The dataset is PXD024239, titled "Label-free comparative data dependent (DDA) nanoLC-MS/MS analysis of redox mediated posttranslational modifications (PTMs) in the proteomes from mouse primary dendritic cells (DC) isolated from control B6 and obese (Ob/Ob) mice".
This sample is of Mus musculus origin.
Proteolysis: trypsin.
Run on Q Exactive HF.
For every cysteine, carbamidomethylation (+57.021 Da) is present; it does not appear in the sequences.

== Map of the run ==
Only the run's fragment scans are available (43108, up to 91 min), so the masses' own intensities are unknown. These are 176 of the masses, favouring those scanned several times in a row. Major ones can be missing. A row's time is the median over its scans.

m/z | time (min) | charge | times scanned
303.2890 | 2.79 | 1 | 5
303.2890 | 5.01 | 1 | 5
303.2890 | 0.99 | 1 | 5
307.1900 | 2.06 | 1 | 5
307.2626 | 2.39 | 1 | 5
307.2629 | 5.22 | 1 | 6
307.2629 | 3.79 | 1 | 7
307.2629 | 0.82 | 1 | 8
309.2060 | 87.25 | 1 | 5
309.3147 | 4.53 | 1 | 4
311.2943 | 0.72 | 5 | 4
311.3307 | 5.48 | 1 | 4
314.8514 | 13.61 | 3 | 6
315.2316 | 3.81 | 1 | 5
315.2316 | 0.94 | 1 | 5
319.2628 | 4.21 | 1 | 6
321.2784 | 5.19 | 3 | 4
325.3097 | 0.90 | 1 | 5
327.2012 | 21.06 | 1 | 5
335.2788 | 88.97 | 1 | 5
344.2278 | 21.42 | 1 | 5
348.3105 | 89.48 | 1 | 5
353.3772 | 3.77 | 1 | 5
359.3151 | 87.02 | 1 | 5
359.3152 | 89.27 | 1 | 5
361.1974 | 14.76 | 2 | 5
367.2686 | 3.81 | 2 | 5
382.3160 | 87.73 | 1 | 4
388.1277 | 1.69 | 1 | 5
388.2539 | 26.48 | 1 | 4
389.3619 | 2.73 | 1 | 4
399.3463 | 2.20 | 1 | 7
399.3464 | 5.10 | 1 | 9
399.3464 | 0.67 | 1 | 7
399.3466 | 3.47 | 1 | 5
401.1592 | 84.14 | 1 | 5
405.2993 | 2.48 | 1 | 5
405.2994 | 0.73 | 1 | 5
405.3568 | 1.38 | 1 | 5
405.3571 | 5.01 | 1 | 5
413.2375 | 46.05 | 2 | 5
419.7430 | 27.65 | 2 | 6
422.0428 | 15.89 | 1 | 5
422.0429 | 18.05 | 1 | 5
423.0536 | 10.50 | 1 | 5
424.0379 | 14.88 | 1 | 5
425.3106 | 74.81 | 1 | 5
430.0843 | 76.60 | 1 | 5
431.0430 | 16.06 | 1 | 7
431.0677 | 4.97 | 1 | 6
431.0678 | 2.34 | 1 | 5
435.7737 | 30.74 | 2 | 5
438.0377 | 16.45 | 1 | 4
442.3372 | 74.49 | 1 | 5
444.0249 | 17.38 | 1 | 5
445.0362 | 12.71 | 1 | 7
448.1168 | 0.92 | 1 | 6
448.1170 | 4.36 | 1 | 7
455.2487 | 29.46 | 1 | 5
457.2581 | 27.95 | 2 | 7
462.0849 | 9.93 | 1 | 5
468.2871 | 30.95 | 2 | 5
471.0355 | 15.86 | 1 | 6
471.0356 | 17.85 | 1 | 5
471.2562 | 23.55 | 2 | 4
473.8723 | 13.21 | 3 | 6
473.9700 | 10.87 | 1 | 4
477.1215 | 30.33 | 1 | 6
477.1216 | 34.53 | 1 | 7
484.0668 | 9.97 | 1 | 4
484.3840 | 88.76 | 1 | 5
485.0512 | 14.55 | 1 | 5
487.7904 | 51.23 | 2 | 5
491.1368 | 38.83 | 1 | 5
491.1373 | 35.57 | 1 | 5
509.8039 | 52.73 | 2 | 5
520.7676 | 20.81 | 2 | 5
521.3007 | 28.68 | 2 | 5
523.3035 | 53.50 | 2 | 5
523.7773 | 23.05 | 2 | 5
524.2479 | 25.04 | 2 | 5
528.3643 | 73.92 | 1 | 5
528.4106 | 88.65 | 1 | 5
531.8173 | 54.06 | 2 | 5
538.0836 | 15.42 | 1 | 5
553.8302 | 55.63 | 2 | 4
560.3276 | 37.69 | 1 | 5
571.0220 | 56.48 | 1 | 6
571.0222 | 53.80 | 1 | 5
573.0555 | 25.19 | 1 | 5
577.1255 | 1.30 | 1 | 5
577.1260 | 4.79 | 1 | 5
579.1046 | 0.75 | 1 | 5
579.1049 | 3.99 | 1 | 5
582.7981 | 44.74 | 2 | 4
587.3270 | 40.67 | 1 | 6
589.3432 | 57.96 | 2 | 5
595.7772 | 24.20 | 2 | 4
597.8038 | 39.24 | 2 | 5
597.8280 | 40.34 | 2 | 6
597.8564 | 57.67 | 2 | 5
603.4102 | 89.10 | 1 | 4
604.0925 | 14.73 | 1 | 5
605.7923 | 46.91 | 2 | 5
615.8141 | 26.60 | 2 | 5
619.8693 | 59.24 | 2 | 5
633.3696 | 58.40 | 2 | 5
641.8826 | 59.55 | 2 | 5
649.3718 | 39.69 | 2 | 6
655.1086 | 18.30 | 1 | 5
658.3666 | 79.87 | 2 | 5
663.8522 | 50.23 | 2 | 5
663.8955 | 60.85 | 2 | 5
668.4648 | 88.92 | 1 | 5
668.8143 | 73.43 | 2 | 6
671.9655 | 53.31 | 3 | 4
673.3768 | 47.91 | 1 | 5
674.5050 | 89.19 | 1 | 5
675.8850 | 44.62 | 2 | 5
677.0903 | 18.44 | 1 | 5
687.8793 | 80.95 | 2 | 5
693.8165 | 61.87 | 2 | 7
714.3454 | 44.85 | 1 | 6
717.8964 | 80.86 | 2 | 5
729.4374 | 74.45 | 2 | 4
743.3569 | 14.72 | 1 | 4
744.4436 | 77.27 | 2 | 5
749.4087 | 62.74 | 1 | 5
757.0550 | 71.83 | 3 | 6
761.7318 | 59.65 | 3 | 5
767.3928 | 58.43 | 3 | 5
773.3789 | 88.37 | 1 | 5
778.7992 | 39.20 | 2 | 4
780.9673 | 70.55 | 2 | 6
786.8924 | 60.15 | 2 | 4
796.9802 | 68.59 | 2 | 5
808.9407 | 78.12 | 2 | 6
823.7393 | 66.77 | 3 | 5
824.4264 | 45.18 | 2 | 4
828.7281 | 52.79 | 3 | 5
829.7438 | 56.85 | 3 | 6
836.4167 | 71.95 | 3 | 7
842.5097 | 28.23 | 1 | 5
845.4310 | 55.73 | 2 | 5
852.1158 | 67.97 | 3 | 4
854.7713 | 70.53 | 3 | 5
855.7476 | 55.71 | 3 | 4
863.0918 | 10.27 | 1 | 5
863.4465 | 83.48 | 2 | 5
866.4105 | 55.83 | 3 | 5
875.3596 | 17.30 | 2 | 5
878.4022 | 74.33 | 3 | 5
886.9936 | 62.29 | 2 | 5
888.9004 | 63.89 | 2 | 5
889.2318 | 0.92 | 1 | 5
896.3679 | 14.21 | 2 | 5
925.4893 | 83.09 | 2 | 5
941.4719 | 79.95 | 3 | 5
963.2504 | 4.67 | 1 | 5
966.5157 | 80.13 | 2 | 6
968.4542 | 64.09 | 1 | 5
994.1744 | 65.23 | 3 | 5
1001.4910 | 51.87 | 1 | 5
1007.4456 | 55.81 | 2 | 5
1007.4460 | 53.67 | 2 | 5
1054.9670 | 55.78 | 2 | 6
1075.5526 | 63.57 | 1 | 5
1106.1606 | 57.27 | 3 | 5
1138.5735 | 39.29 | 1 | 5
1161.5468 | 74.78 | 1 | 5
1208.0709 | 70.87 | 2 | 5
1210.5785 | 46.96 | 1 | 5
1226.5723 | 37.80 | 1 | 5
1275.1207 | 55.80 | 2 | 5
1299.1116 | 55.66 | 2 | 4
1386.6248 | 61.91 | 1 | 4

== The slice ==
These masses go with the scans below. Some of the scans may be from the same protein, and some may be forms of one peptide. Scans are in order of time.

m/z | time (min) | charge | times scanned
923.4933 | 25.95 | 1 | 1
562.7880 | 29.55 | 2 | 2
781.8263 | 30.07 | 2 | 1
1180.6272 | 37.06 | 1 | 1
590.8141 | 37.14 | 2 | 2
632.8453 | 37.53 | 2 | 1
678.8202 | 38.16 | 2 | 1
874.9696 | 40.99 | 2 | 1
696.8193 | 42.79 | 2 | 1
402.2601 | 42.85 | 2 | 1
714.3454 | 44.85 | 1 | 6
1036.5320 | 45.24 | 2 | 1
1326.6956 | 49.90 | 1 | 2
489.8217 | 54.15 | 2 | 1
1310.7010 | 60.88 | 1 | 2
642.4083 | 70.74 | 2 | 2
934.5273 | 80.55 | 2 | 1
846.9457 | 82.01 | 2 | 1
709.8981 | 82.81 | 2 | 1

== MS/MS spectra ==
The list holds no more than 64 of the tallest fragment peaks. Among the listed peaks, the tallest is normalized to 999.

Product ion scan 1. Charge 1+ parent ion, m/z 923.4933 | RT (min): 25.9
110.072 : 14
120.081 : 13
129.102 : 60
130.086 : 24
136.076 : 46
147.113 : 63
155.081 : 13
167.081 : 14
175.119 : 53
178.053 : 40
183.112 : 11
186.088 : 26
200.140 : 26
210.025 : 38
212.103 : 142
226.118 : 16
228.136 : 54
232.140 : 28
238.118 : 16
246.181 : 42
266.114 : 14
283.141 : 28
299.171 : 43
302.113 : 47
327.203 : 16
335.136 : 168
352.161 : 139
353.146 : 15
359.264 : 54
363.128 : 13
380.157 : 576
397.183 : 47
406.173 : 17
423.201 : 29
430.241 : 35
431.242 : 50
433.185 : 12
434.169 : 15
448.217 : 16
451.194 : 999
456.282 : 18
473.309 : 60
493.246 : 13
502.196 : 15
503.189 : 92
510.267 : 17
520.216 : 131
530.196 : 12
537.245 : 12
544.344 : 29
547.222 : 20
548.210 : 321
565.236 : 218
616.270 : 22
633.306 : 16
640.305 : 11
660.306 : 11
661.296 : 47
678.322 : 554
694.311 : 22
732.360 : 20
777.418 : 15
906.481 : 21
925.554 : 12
Candidate: (pyro)-QGPNANLVK - confident, 99%
Explained peaks: 129.102 = y1-H2O; 147.113 = y1; 155.081 = internal GP; 186.088 = internal NA; 200.140 = internal NL-CO; 212.103 = internal PN; 228.136 = internal NL; 238.118 = a3; 246.181 = y2; 266.114 = b3; 283.141 = internal PNA; 299.171 = internal ANL; 327.203 = internal NLV; 352.161 = a4; 359.264 = y3; 363.128 = b4-NH3; 380.157 = b4; 397.183 = internal PNAN; 423.201 = a5; 433.185 = b5-H2O; 434.169 = b5-NH3; 451.194 = b5; 456.282 = y4-NH3; 473.309 = y4; 510.267 = internal PNANL; 537.245 = a6; 544.344 = y5; 547.222 = b6-H2O; 548.210 = b6-NH3; 565.236 = b6; 660.306 = b7-H2O; 661.296 = b7-NH3; 678.322 = b7

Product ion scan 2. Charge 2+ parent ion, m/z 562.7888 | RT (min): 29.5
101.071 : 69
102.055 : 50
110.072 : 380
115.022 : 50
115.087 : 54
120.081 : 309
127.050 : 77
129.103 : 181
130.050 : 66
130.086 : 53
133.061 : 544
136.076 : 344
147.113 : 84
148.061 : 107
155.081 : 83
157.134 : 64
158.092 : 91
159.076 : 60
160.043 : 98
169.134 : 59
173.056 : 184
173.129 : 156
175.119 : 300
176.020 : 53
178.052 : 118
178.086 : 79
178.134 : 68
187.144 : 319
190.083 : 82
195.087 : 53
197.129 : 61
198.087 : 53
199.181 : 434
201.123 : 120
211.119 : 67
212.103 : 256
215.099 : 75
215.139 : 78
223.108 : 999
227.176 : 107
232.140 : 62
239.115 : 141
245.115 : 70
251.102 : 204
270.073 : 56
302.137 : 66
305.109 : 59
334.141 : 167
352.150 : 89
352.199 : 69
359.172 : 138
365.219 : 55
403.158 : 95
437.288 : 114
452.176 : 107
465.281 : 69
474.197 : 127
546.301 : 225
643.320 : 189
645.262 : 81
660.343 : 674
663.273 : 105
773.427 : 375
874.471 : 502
Candidate: SYTLNSNLGR - confident, 99%
Explained peaks: 136.076 = imm Y; 158.092 = y1-NH3; 175.119 = y1; 187.144 = internal TL-CO; 197.129 = internal TL-H2O; 215.139 = internal TL; 223.108 = a2; 232.140 = y2; 251.102 = b2; 334.141 = b3-H2O; 352.150 = b3; 546.301 = y5; 643.320 = y6-NH3; 660.343 = y6; 773.427 = y7; 874.471 = y8

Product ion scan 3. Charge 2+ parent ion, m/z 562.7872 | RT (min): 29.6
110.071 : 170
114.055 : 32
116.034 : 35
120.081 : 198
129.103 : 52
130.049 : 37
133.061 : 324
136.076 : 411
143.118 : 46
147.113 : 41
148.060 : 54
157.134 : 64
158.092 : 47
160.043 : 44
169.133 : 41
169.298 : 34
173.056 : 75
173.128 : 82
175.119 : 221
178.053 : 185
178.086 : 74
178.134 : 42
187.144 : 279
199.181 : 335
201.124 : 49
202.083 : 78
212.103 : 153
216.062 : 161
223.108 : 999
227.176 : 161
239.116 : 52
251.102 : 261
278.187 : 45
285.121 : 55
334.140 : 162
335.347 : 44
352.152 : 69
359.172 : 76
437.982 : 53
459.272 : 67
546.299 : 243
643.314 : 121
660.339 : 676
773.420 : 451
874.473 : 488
Same precursor as scan 2 and at about the same time. Shared peaks include that scan's b2, b3, y1, y5, y6, y7 and y8.
Candidate: SYTLNSNLGR - confident, 99%
Explained peaks: 136.076 = imm Y; 158.092 = y1-NH3; 175.119 = y1; 202.083 = internal NS; 223.108 = a2; 251.102 = b2; 334.140 = b3-H2O; 352.152 = b3; 459.272 = y4; 546.299 = y5; 643.314 = y6-NH3; 660.339 = y6; 773.420 = y7; 874.473 = y8

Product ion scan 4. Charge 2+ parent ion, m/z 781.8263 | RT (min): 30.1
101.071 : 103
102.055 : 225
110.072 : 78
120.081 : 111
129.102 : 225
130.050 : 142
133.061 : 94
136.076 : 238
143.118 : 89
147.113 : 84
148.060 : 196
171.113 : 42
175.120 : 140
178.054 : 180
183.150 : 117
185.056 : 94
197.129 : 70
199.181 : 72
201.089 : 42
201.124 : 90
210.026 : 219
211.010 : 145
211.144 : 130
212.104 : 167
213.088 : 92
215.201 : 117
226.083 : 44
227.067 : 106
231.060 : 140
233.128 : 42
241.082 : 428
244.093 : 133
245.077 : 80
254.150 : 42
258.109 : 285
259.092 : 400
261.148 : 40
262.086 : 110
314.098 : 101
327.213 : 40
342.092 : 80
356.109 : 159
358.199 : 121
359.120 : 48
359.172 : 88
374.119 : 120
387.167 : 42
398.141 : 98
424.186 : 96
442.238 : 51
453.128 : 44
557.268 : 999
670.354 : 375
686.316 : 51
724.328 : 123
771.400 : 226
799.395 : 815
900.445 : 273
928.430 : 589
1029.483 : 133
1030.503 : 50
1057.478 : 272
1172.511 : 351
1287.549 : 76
Candidate: GIRDDIEEEDDQE - confident, 99%
Explained peaks: 101.071 = imm Q; 102.055 = imm E; 130.050 = y1-H2O; 143.118 = a2; 148.060 = y1; 171.113 = b2; 227.067 = internal ED-H2O; 231.060 = internal DD; 244.093 = internal DQ; 245.077 = internal ED; 258.109 = y2-H2O; 259.092 = y2-NH3; 327.213 = b3; 359.120 = internal DDQ; 374.119 = y3-NH3; 442.238 = b4; 557.268 = b5; 670.354 = b6; 771.400 = a7; 799.395 = b7; 900.445 = a8; 928.430 = b8; 1029.483 = a9; 1057.478 = b9; 1172.511 = b10

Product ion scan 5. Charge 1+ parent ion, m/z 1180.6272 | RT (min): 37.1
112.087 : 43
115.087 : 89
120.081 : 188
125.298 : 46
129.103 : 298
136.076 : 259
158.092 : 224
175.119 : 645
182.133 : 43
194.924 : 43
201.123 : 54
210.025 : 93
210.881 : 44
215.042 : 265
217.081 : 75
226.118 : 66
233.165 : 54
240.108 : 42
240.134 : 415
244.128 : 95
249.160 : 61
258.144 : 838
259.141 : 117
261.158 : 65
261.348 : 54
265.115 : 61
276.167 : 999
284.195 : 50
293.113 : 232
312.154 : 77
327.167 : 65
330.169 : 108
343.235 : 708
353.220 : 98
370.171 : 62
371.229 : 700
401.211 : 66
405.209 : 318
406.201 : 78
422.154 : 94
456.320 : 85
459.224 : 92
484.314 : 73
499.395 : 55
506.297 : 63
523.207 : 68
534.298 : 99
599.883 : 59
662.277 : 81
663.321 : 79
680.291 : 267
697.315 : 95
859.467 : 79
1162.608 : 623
Candidate: ISGLIYEETR - probable, 90%
Explained peaks: 112.087 = imm R-NH3; 136.076 = imm Y; 175.119 = y1; 201.123 = b2; 258.144 = b3; 276.167 = y2; 284.195 = internal GLI; 293.113 = internal YE; 343.235 = a4; 371.229 = b4; 405.209 = y3; 422.154 = internal YEE; 456.320 = a5; 484.314 = b5; 523.207 = internal YEET; 680.291 = y5-NH3; 697.315 = y5; 1162.608 = p-H2O

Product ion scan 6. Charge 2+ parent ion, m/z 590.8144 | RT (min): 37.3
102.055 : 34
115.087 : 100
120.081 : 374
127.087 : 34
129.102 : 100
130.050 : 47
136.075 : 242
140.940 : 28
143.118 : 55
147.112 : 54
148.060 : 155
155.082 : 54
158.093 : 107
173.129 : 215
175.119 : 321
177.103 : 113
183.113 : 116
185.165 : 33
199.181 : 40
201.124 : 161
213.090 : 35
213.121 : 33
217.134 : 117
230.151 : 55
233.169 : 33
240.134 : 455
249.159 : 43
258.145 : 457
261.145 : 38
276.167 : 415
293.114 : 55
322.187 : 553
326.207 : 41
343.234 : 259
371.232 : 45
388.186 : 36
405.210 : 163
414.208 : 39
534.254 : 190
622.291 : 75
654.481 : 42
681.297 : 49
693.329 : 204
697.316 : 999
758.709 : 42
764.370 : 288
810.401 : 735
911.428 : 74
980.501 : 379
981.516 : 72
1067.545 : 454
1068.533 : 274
The same neutral mass as scan 5, at another charge and at about the same time. Shared peaks include scan 5's b2, b3, b4, y1, y2, y3 and y5.
Candidate: ISGLIYEETR - confident, 99%
Explained peaks: 102.055 = imm E; 136.075 = imm Y; 158.093 = y1-NH3; 173.129 = a2; 175.119 = y1; 183.113 = b2-H2O; 201.124 = b2; 230.151 = a3; 240.134 = b3-H2O; 258.145 = b3; 276.167 = y2; 293.114 = internal YE; 343.234 = a4; 371.232 = b4; 388.186 = y3-NH3; 405.210 = y3; 534.254 = y4; 697.316 = y5; 810.401 = y6; 980.501 = y8; 1067.545 = y9

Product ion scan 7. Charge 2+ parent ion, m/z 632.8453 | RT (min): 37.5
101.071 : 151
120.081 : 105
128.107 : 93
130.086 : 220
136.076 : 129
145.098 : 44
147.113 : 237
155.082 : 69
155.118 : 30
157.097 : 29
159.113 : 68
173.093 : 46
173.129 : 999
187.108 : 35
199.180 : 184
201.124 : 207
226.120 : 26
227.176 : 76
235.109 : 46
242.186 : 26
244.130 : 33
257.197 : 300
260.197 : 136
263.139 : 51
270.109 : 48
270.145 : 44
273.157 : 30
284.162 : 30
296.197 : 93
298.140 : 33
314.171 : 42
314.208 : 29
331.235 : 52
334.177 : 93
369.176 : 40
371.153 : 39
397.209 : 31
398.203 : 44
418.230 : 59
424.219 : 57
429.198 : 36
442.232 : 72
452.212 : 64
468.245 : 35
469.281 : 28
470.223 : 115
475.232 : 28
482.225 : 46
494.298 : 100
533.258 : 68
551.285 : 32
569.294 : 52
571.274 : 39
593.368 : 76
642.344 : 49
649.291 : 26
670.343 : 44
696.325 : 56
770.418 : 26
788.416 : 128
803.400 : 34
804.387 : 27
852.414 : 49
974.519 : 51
Candidate: LLSVGVVDSM(ox)TK - confident, 99%
Explained peaks: 130.086 = y1-NH3; 147.113 = y1; 199.180 = a2; 227.176 = b2; 296.197 = b3-H2O; 314.208 = b3; 398.203 = y7++; 418.230 = y4-CH4SO; 482.225 = y4; 533.258 = y5-CH4SO; 696.325 = y6; 788.416 = y8-CH4SO; 852.414 = y8; 974.519 = y10-CH4SO

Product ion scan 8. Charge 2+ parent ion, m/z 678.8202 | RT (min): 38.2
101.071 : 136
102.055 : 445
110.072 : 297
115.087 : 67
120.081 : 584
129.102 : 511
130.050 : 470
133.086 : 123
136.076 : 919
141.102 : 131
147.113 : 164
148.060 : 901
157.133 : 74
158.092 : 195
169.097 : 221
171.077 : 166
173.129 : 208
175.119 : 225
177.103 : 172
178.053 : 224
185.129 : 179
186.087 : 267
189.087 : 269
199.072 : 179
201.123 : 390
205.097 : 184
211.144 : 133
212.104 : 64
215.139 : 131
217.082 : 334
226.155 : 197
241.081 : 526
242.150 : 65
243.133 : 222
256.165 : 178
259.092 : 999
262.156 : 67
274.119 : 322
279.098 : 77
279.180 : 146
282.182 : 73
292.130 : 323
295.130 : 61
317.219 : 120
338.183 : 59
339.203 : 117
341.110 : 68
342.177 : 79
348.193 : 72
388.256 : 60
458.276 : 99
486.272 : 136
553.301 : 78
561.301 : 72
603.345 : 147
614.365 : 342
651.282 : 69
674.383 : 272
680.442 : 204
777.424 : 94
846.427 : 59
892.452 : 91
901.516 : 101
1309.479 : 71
Candidate: KPALGFYDTSEE - likely, 80%; or other - unlikely, 20%
Explained peaks: 102.055 = imm E; 120.081 = imm F; 130.050 = y1-H2O; 136.076 = imm Y; 148.060 = y1; 226.155 = b2; 242.150 = internal ALG; 259.092 = y2-H2O; 279.180 = b3-H2O; 282.182 = internal PAL; 339.203 = internal PALG; 486.272 = internal PALGF; 614.365 = b6; 777.424 = b7; 892.452 = b8

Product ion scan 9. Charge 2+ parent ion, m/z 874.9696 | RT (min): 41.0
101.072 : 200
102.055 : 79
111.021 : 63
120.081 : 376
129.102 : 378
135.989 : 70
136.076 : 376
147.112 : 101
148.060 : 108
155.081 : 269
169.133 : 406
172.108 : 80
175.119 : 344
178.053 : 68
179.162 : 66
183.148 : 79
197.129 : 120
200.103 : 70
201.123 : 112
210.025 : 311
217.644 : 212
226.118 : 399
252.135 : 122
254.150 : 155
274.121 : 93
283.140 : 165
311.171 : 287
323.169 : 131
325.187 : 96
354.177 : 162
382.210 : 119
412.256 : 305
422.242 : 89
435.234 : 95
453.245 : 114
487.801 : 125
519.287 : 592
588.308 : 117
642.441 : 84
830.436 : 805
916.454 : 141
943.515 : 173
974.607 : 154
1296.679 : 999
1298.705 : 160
Candidate: AGPVGAPGQALPVDSGSIR - probable, 90%
Explained peaks: 101.072 = a2; 155.081 = internal GP; 169.133 = internal PV-CO; 172.108 = internal QA-CO; 175.119 = y1; 197.129 = internal PV; 200.103 = internal QA; 201.123 = internal SI; 226.118 = b3; 254.150 = internal GPV; 283.140 = internal PGQ; 311.171 = internal GPVG; 325.187 = b4; 354.177 = internal APGQ; 382.210 = b5; 422.242 = internal PVGAP; 435.234 = b6-H2O; 453.245 = b6; 519.287 = y5; 830.436 = y8; 943.515 = y9; 1296.679 = y13

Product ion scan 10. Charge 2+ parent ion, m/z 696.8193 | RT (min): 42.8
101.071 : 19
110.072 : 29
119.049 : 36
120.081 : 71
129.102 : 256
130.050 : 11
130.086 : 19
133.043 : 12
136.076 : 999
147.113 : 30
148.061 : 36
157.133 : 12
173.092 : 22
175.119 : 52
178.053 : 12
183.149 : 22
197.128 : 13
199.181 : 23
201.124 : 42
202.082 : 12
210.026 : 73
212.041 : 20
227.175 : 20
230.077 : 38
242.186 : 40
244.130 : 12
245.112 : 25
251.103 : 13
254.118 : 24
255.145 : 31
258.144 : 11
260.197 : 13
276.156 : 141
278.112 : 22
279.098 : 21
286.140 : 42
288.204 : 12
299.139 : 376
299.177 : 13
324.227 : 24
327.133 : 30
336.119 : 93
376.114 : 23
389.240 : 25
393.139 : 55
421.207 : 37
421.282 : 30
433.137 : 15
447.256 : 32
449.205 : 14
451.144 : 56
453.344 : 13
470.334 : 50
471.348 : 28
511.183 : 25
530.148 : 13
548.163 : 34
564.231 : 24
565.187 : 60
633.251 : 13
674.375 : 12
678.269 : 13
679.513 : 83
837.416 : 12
Candidate: YYNDYGDIIKE - possible, 50%; or other - possible, 50%
Explained peaks: 130.050 = y1-H2O; 136.076 = imm Y; 148.061 = y1; 199.181 = internal II-CO; 202.082 = internal ND-CO; 227.175 = internal II; 230.077 = internal ND; 242.186 = internal IK; 251.103 = internal DY-CO; 258.144 = y2-H2O; 276.156 = y2; 278.112 = internal YN; 279.098 = internal DY; 286.140 = internal GDI; 299.139 = a2; 327.133 = b2; 336.119 = internal DYG; 389.240 = y3; 393.139 = internal YND; 449.205 = internal YGDI; 451.144 = internal DYGD; 674.375 = y6

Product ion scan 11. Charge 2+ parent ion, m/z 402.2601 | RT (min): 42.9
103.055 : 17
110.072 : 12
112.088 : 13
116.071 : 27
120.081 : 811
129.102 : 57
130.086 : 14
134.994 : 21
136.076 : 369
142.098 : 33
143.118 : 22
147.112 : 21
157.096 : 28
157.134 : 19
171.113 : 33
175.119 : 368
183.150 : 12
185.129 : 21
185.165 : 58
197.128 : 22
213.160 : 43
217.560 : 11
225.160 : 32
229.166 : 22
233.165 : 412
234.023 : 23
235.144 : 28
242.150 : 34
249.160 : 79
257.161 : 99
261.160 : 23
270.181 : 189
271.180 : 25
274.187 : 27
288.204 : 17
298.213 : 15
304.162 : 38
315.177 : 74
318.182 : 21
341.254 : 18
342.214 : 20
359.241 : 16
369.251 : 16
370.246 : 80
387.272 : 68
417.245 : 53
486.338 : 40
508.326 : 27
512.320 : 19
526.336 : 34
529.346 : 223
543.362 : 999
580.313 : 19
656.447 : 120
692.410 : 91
Candidate: FIGVLVR - confident, 99%
Explained peaks: 112.088 = imm R-NH3; 120.081 = imm F; 129.102 = internal GV-CO; 143.118 = internal IG-CO; 157.096 = internal GV; 171.113 = internal IG; 175.119 = y1; 185.165 = internal VL-CO; 213.160 = internal VL; 233.165 = a2; 257.161 = y2-NH3; 261.160 = b2; 270.181 = internal IGV; 274.187 = y2; 318.182 = b3; 369.251 = internal GVLV; 370.246 = y3-NH3; 387.272 = y3; 417.245 = b4; 486.338 = y4; 512.320 = b5-H2O; 526.336 = y5-NH3; 543.362 = y5; 656.447 = y6

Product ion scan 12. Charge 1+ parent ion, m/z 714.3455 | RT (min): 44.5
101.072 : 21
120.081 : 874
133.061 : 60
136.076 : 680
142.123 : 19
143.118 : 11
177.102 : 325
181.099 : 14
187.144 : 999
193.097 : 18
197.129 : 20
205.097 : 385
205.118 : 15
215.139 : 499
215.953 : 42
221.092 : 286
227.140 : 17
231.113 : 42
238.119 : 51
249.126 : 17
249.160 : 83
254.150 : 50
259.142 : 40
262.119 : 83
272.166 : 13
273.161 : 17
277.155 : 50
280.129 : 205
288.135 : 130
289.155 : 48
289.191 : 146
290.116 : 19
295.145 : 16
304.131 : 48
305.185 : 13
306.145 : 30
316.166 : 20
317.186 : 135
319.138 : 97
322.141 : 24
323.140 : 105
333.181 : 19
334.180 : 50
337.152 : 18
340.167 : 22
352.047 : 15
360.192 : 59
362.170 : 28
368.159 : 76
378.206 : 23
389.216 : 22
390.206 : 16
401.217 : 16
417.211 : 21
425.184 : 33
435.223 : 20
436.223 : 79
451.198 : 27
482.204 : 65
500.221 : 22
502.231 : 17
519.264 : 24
Candidate: TLYGFGG - confident, 98%
Explained peaks: 120.081 = imm F; 133.061 = y2; 136.076 = imm Y; 177.102 = internal GF-CO; 187.144 = a2; 193.097 = internal YG-CO; 205.097 = internal GF; 215.139 = b2; 221.092 = internal YG; 249.160 = internal LY-CO; 262.119 = y3-H2O; 277.155 = internal LY; 280.129 = y3; 319.138 = y4-H2O; 337.152 = y4; 368.159 = internal YGF; 378.206 = b3; 417.211 = b4-H2O; 425.184 = internal YGFG; 435.223 = b4; 500.221 = y5

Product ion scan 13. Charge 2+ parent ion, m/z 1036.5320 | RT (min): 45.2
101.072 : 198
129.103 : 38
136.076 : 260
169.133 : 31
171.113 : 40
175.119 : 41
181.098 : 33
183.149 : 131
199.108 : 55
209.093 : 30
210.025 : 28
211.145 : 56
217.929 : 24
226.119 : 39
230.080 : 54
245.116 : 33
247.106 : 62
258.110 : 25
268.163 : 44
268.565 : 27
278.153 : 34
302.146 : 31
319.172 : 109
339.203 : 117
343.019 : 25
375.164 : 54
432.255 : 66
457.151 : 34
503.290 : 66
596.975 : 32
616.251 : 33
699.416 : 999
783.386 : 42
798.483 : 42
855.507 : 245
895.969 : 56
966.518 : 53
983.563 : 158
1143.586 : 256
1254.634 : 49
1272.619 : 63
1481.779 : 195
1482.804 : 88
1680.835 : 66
Candidate: YTQPTPIQCQGVPVALSGR - confident, 99%
Explained peaks: 101.072 = imm Q; 136.076 = imm Y; 171.113 = internal VA; 175.119 = y1; 181.098 = internal PT-H2O; 183.149 = internal PI-CO; 199.108 = internal PT; 211.145 = internal PI; 226.119 = internal QP; 247.106 = b2-H2O; 268.163 = internal PVA; 302.146 = y3-NH3; 319.172 = y3; 339.203 = internal PIQ; 375.164 = b3-H2O; 432.255 = y4; 503.290 = y5; 699.416 = y7; 798.483 = y8; 855.507 = y9; 895.969 = y17-NH3++; 966.518 = y10-NH3; 983.563 = y10; 1143.586 = y11; 1254.634 = y12-NH3; 1481.779 = y14

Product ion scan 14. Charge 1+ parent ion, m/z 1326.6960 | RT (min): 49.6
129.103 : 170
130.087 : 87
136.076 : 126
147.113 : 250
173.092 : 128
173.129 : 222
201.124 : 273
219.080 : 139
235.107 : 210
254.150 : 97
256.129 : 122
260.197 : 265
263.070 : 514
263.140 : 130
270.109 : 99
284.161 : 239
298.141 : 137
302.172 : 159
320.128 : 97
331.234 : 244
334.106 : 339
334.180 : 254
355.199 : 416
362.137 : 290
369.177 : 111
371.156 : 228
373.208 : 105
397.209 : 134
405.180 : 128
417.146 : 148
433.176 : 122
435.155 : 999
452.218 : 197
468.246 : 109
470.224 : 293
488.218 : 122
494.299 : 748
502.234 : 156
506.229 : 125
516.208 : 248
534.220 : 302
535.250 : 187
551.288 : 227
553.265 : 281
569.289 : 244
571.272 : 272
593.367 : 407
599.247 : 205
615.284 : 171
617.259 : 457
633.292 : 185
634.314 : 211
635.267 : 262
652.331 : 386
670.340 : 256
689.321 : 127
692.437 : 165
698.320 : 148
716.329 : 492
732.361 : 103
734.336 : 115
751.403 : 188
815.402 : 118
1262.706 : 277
Candidate: TVTAM(ox)DVVYALK - confident, 99%
Explained peaks: 129.103 = y1-H2O; 136.076 = imm Y; 147.113 = y1; 173.129 = a2; 201.124 = b2; 260.197 = y2; 302.172 = b3; 320.128 = internal TAM(ox); 331.234 = y3; 334.106 = internal AM(ox)D; 362.137 = internal M(ox)DV; 373.208 = b4; 433.176 = internal AM(ox)DV; 435.155 = internal TAM(ox)D; 494.299 = y4; 571.272 = b6-CH4SO; 593.367 = y5; 617.259 = b6-H2O; 635.267 = b6; 670.340 = b7-CH4SO; 692.437 = y6; 716.329 = b7-H2O; 734.336 = b7; 815.402 = b8-H2O; 1262.706 = p-CH4SO

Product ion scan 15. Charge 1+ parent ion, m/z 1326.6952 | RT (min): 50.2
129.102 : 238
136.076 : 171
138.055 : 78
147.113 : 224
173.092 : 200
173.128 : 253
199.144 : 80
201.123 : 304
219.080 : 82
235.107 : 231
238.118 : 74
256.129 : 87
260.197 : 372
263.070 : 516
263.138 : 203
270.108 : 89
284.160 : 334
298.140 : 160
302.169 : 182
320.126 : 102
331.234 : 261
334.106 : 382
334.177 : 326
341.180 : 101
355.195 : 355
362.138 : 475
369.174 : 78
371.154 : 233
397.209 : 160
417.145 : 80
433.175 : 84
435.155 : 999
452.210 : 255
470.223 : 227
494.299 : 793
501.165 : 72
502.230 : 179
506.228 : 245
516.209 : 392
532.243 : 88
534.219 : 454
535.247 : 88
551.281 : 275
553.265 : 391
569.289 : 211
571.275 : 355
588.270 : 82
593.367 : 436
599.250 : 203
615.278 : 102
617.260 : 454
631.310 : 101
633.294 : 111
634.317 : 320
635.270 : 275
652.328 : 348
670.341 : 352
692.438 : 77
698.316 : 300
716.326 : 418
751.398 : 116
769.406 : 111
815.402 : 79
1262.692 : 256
The same precursor as scan 14. Shared peaks include that scan's b3, b6, y1, y2, y3, y4, y5 and y6.
Candidate: TVTAM(ox)DVVYALK - confident, 99%
Explained peaks: 129.102 = y1-H2O; 136.076 = imm Y; 147.113 = y1; 173.128 = a2; 201.123 = b2; 260.197 = y2; 302.169 = b3; 320.126 = internal TAM(ox); 331.234 = y3; 334.106 = internal AM(ox)D; 334.177 = internal VYA; 362.138 = internal M(ox)DV; 433.175 = internal AM(ox)DV; 435.155 = internal TAM(ox)D; 494.299 = y4; 571.275 = b6-CH4SO; 593.367 = y5; 617.260 = b6-H2O; 635.270 = b6; 670.341 = b7-CH4SO; 692.438 = y6; 716.326 = b7-H2O; 769.406 = b8-CH4SO; 815.402 = b8-H2O; 1262.692 = p-CH4SO

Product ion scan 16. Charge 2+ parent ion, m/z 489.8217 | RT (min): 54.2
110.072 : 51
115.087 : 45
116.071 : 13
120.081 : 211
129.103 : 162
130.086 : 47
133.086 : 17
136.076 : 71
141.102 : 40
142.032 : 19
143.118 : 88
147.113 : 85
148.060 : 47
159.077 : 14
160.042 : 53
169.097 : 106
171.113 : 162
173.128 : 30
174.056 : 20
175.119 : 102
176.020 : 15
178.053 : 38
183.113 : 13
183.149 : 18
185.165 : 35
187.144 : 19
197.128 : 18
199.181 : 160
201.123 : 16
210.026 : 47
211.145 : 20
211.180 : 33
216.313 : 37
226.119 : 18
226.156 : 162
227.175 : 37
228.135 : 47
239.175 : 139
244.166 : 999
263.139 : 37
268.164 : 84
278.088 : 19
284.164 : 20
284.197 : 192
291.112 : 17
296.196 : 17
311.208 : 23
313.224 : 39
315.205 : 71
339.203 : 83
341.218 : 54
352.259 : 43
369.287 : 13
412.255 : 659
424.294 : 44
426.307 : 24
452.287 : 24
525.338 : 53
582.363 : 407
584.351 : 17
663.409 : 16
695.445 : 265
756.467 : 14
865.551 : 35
Candidate: LGLLGLPAPK - confident, 99%
Explained peaks: 129.103 = y1-H2O; 130.086 = y1-NH3; 141.102 = internal PA-CO; 143.118 = a2; 147.113 = y1; 169.097 = internal PA; 171.113 = b2; 183.149 = internal LP-CO; 199.181 = internal LL-CO; 211.145 = internal LP; 226.156 = y2-H2O; 227.175 = internal LL; 244.166 = y2; 268.164 = internal GLP; 284.197 = b3; 315.205 = y3; 339.203 = internal GLPA; 341.218 = internal GLLG; 412.255 = y4; 525.338 = y5; 582.363 = y6; 695.445 = y7; 865.551 = y9

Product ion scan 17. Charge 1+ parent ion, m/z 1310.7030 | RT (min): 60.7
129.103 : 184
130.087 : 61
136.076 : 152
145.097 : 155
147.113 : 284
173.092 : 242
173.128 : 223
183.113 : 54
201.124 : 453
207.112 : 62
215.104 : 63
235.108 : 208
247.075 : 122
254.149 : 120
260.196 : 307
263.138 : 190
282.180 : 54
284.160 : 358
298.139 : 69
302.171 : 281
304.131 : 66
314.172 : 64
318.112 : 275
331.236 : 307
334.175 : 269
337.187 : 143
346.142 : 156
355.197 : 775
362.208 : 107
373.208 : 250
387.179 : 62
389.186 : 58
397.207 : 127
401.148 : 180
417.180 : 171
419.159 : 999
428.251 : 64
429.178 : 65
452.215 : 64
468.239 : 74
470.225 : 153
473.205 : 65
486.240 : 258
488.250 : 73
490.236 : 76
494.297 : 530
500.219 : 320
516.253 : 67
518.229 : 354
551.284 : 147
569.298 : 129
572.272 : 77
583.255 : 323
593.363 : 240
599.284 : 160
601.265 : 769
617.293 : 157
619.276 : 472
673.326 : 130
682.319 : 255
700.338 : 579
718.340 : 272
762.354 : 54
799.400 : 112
Compared with scan 15, this peptide measures about 15.99 Da lighter. Recurring here: that scan's b2, b3, y1, y2, y3, y4 and y5. Moved by the same mass: scan 15's b6 to 619.276.
Candidate: TVTAMDVVYALK - confident, 99%
Explained peaks: 129.103 = y1-H2O; 136.076 = imm Y; 147.113 = y1; 173.128 = a2; 201.124 = b2; 260.196 = y2; 302.171 = b3; 304.131 = internal TAM; 314.172 = internal DVV; 318.112 = internal AMD; 331.236 = y3; 334.175 = internal VYA; 346.142 = internal MDV; 362.208 = internal VVY; 373.208 = b4; 417.180 = internal AMDV; 419.159 = internal TAMD; 494.297 = y4; 593.363 = y5; 601.265 = b6-H2O; 619.276 = b6; 700.338 = b7-H2O; 718.340 = b7; 799.400 = b8-H2O

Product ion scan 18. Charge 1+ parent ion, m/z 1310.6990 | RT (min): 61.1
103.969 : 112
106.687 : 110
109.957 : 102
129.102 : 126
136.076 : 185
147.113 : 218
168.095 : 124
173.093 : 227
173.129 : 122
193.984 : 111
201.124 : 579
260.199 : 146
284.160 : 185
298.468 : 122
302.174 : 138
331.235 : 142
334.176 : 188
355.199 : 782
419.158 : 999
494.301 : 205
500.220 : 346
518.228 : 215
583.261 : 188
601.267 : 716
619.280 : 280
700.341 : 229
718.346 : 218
The same precursor as scan 17 and at about the same time. Recurring here: that scan's b2, b3, b6, b7, y1, y2, y3 and y4.
Candidate: TVTAMDVVYALK - confident, 99%
Explained peaks: 129.102 = y1-H2O; 136.076 = imm Y; 147.113 = y1; 173.093 = internal TA; 173.129 = a2; 201.124 = b2; 260.199 = y2; 302.174 = b3; 331.235 = y3; 334.176 = internal VYA; 419.158 = internal TAMD; 494.301 = y4; 601.267 = b6-H2O; 619.280 = b6; 700.341 = b7-H2O; 718.346 = b7

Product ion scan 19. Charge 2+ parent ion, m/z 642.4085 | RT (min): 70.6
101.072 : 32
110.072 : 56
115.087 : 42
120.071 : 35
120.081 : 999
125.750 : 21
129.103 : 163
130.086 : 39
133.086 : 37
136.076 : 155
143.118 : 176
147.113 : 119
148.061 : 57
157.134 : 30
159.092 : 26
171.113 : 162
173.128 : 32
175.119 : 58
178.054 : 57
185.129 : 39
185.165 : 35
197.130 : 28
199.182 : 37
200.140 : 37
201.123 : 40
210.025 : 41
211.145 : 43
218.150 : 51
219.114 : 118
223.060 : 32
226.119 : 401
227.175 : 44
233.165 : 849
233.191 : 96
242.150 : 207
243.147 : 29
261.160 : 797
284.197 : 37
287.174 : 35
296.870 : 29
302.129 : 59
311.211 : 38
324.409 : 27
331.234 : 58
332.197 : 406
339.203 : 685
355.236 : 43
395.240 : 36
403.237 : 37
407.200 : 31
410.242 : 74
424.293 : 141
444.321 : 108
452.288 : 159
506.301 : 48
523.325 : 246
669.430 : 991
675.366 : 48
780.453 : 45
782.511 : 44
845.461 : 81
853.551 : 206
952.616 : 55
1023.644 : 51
Candidate: LFAVALPQLLAK - confident, 99%
Explained peaks: 101.072 = imm Q; 120.081 = imm F; 129.103 = y1-H2O; 130.086 = y1-NH3; 143.118 = internal AV-CO; 147.113 = y1; 157.134 = internal AL-CO; 171.113 = internal AV; 185.129 = internal AL; 199.182 = internal LL-CO; 200.140 = y2-H2O; 201.123 = y2-NH3; 211.145 = internal LP; 218.150 = y2; 219.114 = internal FA; 226.119 = internal PQ; 227.175 = internal LL; 233.165 = a2; 242.150 = internal QL; 243.147 = b2-H2O; 261.160 = b2; 284.197 = internal VAL; 331.234 = y3; 332.197 = b3; 339.203 = internal LPQ; 355.236 = internal QLL; 410.242 = internal ALPQ; 444.321 = y4; 452.288 = internal LPQL; 523.325 = internal PQLLA; 669.430 = y6; 782.511 = y7; 853.551 = y8; 952.616 = y9

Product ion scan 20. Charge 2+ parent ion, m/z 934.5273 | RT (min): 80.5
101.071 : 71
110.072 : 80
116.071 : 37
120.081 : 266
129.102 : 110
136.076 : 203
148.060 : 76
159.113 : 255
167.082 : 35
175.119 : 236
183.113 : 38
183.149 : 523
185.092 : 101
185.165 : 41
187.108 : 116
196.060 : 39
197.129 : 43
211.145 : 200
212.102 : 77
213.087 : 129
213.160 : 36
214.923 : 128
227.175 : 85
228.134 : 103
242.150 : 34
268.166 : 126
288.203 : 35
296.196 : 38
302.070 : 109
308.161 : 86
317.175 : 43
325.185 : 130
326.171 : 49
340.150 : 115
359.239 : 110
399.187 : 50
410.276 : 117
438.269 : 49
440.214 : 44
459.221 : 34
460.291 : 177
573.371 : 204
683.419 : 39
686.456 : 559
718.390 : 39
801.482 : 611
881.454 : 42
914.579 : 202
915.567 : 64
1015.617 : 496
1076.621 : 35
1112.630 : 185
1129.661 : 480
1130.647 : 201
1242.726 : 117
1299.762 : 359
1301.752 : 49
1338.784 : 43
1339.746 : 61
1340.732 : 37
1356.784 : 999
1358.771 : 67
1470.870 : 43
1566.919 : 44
Candidate: SVDPLGGLNTIDILTAIR - confident, 99%
Explained peaks: 159.113 = a2; 175.119 = y1; 183.149 = internal PL-CO; 185.092 = internal DP-CO; 187.108 = b2; 211.145 = internal PL; 213.087 = internal DP; 227.175 = internal IL; 228.134 = internal LN; 268.166 = internal PLG; 288.203 = y2; 325.185 = internal PLGG; 326.171 = internal DPL; 359.239 = y3; 399.187 = b4; 438.269 = internal PLGGL; 460.291 = y4; 573.371 = y5; 686.456 = y6; 801.482 = y7; 1015.617 = y9; 1112.630 = y10-NH3; 1129.661 = y10; 1299.762 = y12; 1338.784 = y13-H2O; 1339.746 = y13-NH3; 1356.784 = y13; 1566.919 = y15

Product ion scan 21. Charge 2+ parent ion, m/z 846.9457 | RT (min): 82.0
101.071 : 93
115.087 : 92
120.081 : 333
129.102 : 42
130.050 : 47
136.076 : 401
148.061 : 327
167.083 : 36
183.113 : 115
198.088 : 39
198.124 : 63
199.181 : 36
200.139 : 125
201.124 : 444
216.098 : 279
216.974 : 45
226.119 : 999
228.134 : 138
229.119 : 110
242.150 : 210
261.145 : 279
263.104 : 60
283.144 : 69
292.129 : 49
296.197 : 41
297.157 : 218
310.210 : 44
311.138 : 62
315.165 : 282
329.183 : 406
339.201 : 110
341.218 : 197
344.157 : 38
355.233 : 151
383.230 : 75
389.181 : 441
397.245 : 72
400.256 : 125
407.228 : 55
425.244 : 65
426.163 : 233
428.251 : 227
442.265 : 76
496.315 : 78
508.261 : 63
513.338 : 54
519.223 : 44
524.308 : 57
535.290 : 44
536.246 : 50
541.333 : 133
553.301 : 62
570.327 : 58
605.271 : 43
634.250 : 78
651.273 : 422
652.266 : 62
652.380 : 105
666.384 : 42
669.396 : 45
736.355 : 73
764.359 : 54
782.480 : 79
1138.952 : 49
Candidate: VTNLLQLPQYFDLE - confident, 99%
Explained peaks: 101.071 = imm Q; 120.081 = imm F; 130.050 = y1-H2O; 136.076 = imm Y; 148.061 = y1; 183.113 = b2-H2O; 201.124 = b2; 261.145 = y2; 297.157 = b3-H2O; 315.165 = b3; 329.183 = internal TNL; 339.201 = internal QLP; 341.218 = internal NLL; 355.233 = internal LLQ; 389.181 = internal PQY; 400.256 = a4; 428.251 = b4; 442.265 = internal TNLL; 513.338 = a5; 524.308 = b5-NH3; 541.333 = b5; 669.396 = b6; 764.359 = internal PQYFDL; 782.480 = b7

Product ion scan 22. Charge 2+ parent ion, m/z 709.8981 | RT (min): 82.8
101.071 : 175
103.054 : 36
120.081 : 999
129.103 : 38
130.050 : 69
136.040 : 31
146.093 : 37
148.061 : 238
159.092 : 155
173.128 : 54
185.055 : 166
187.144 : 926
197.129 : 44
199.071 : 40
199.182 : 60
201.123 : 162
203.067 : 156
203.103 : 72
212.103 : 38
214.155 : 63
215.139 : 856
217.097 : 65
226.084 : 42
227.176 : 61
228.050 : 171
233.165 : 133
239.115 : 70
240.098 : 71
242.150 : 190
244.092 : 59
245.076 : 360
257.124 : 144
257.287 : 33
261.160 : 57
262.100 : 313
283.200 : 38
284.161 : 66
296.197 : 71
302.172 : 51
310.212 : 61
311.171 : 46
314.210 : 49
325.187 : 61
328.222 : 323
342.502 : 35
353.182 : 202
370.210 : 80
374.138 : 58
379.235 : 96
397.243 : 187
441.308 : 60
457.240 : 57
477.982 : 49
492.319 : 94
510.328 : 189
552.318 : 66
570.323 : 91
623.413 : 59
Candidate: TLILSLQQLFNE - likely, 80%; or other - unlikely, 20%
Explained peaks: 101.071 = imm Q; 120.081 = imm F; 130.050 = y1-H2O; 148.061 = y1; 173.128 = internal LS-CO; 187.144 = a2; 197.129 = b2-H2O; 199.182 = internal LI-CO; 201.123 = internal LS; 214.155 = internal LQ-CO; 215.139 = b2; 227.176 = internal LI; 233.165 = internal LF-CO; 242.150 = internal LQ; 244.092 = y2-H2O; 245.076 = y2-NH3; 257.124 = internal QQ; 261.160 = internal LF; 296.197 = internal ILS-H2O; 310.212 = b3-H2O; 314.210 = internal ILS; 328.222 = b3; 370.210 = internal LQQ; 441.308 = b4; 457.240 = internal SLQQ; 510.328 = b5-H2O; 623.413 = b6-H2O

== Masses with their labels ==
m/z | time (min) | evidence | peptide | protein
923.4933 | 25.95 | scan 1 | (pyro)-QGPNANLVK | Stag2
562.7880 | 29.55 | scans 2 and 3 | SYTLNSNLGR | Serpinb1a
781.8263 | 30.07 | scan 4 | GIRDDIEEEDDQE | Ddx42
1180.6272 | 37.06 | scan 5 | ISGLIYEETR | H4c1
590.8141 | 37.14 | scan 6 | ISGLIYEETR | H4c1
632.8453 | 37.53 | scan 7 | LLSVGVVDSM(ox)TK | Serpinb1a
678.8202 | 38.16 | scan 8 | KPALGFYDTSEE (uncertain) | Cdc5l, if the peptide is right
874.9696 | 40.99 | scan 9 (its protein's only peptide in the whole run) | AGPVGAPGQALPVDSGSIR | Parp10 (rests on one peptide)
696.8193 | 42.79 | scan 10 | YYNDYGDIIKE (only a guess) | Stag2 (or a close relative), if the peptide is right
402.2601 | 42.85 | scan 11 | FIGVLVR | Stag2
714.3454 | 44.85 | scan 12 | TLYGFGG | H4c1
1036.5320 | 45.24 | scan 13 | YTQPTPIQCQGVPVALSGR | Ddx42
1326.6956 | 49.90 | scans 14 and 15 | TVTAM(ox)DVVYALK | H4c1
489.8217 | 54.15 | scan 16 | LGLLGLPAPK | Cdc5l
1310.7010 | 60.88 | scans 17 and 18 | TVTAMDVVYALK | H4c1
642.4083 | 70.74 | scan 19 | LFAVALPQLLAK | Stag2
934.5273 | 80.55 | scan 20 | SVDPLGGLNTIDILTAIR | Dnm1l
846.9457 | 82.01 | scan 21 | VTNLLQLPQYFDLE | Stag2
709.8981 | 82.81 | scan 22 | TLILSLQQLFNE (uncertain) | Stag2 (or a close relative), if the peptide is right

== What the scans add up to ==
- Scans 1, 11, 19 and 21: 4 peptides of Cohesin subunit SA-2 (Stag2, O35638). These scans cover residues 178-184, 454-462, 566-577 and 585-598 of its 1231 residues. Scans 10 and 22 may belong here too.
- Scans 2, 3 and 7: 2 peptides of Leukocyte elastase inhibitor A (Serpinb1a, Q9D154). These scans cover residues 147-158 and 281-290 of its 379 residues.
- Scans 4 and 13: 2 peptides of ATP-dependent RNA helicase DDX42 (Ddx42, Q810A7). These scans cover residues 146-158 and 273-291 of its 929 residues.
- Scans 5, 6, 12, 14, 15, 17 and 18: 3 peptides of Histone H4 (H4c1, P62806). These scans cover residues 47-56, 81-92 and 97-103 of its 103 residues.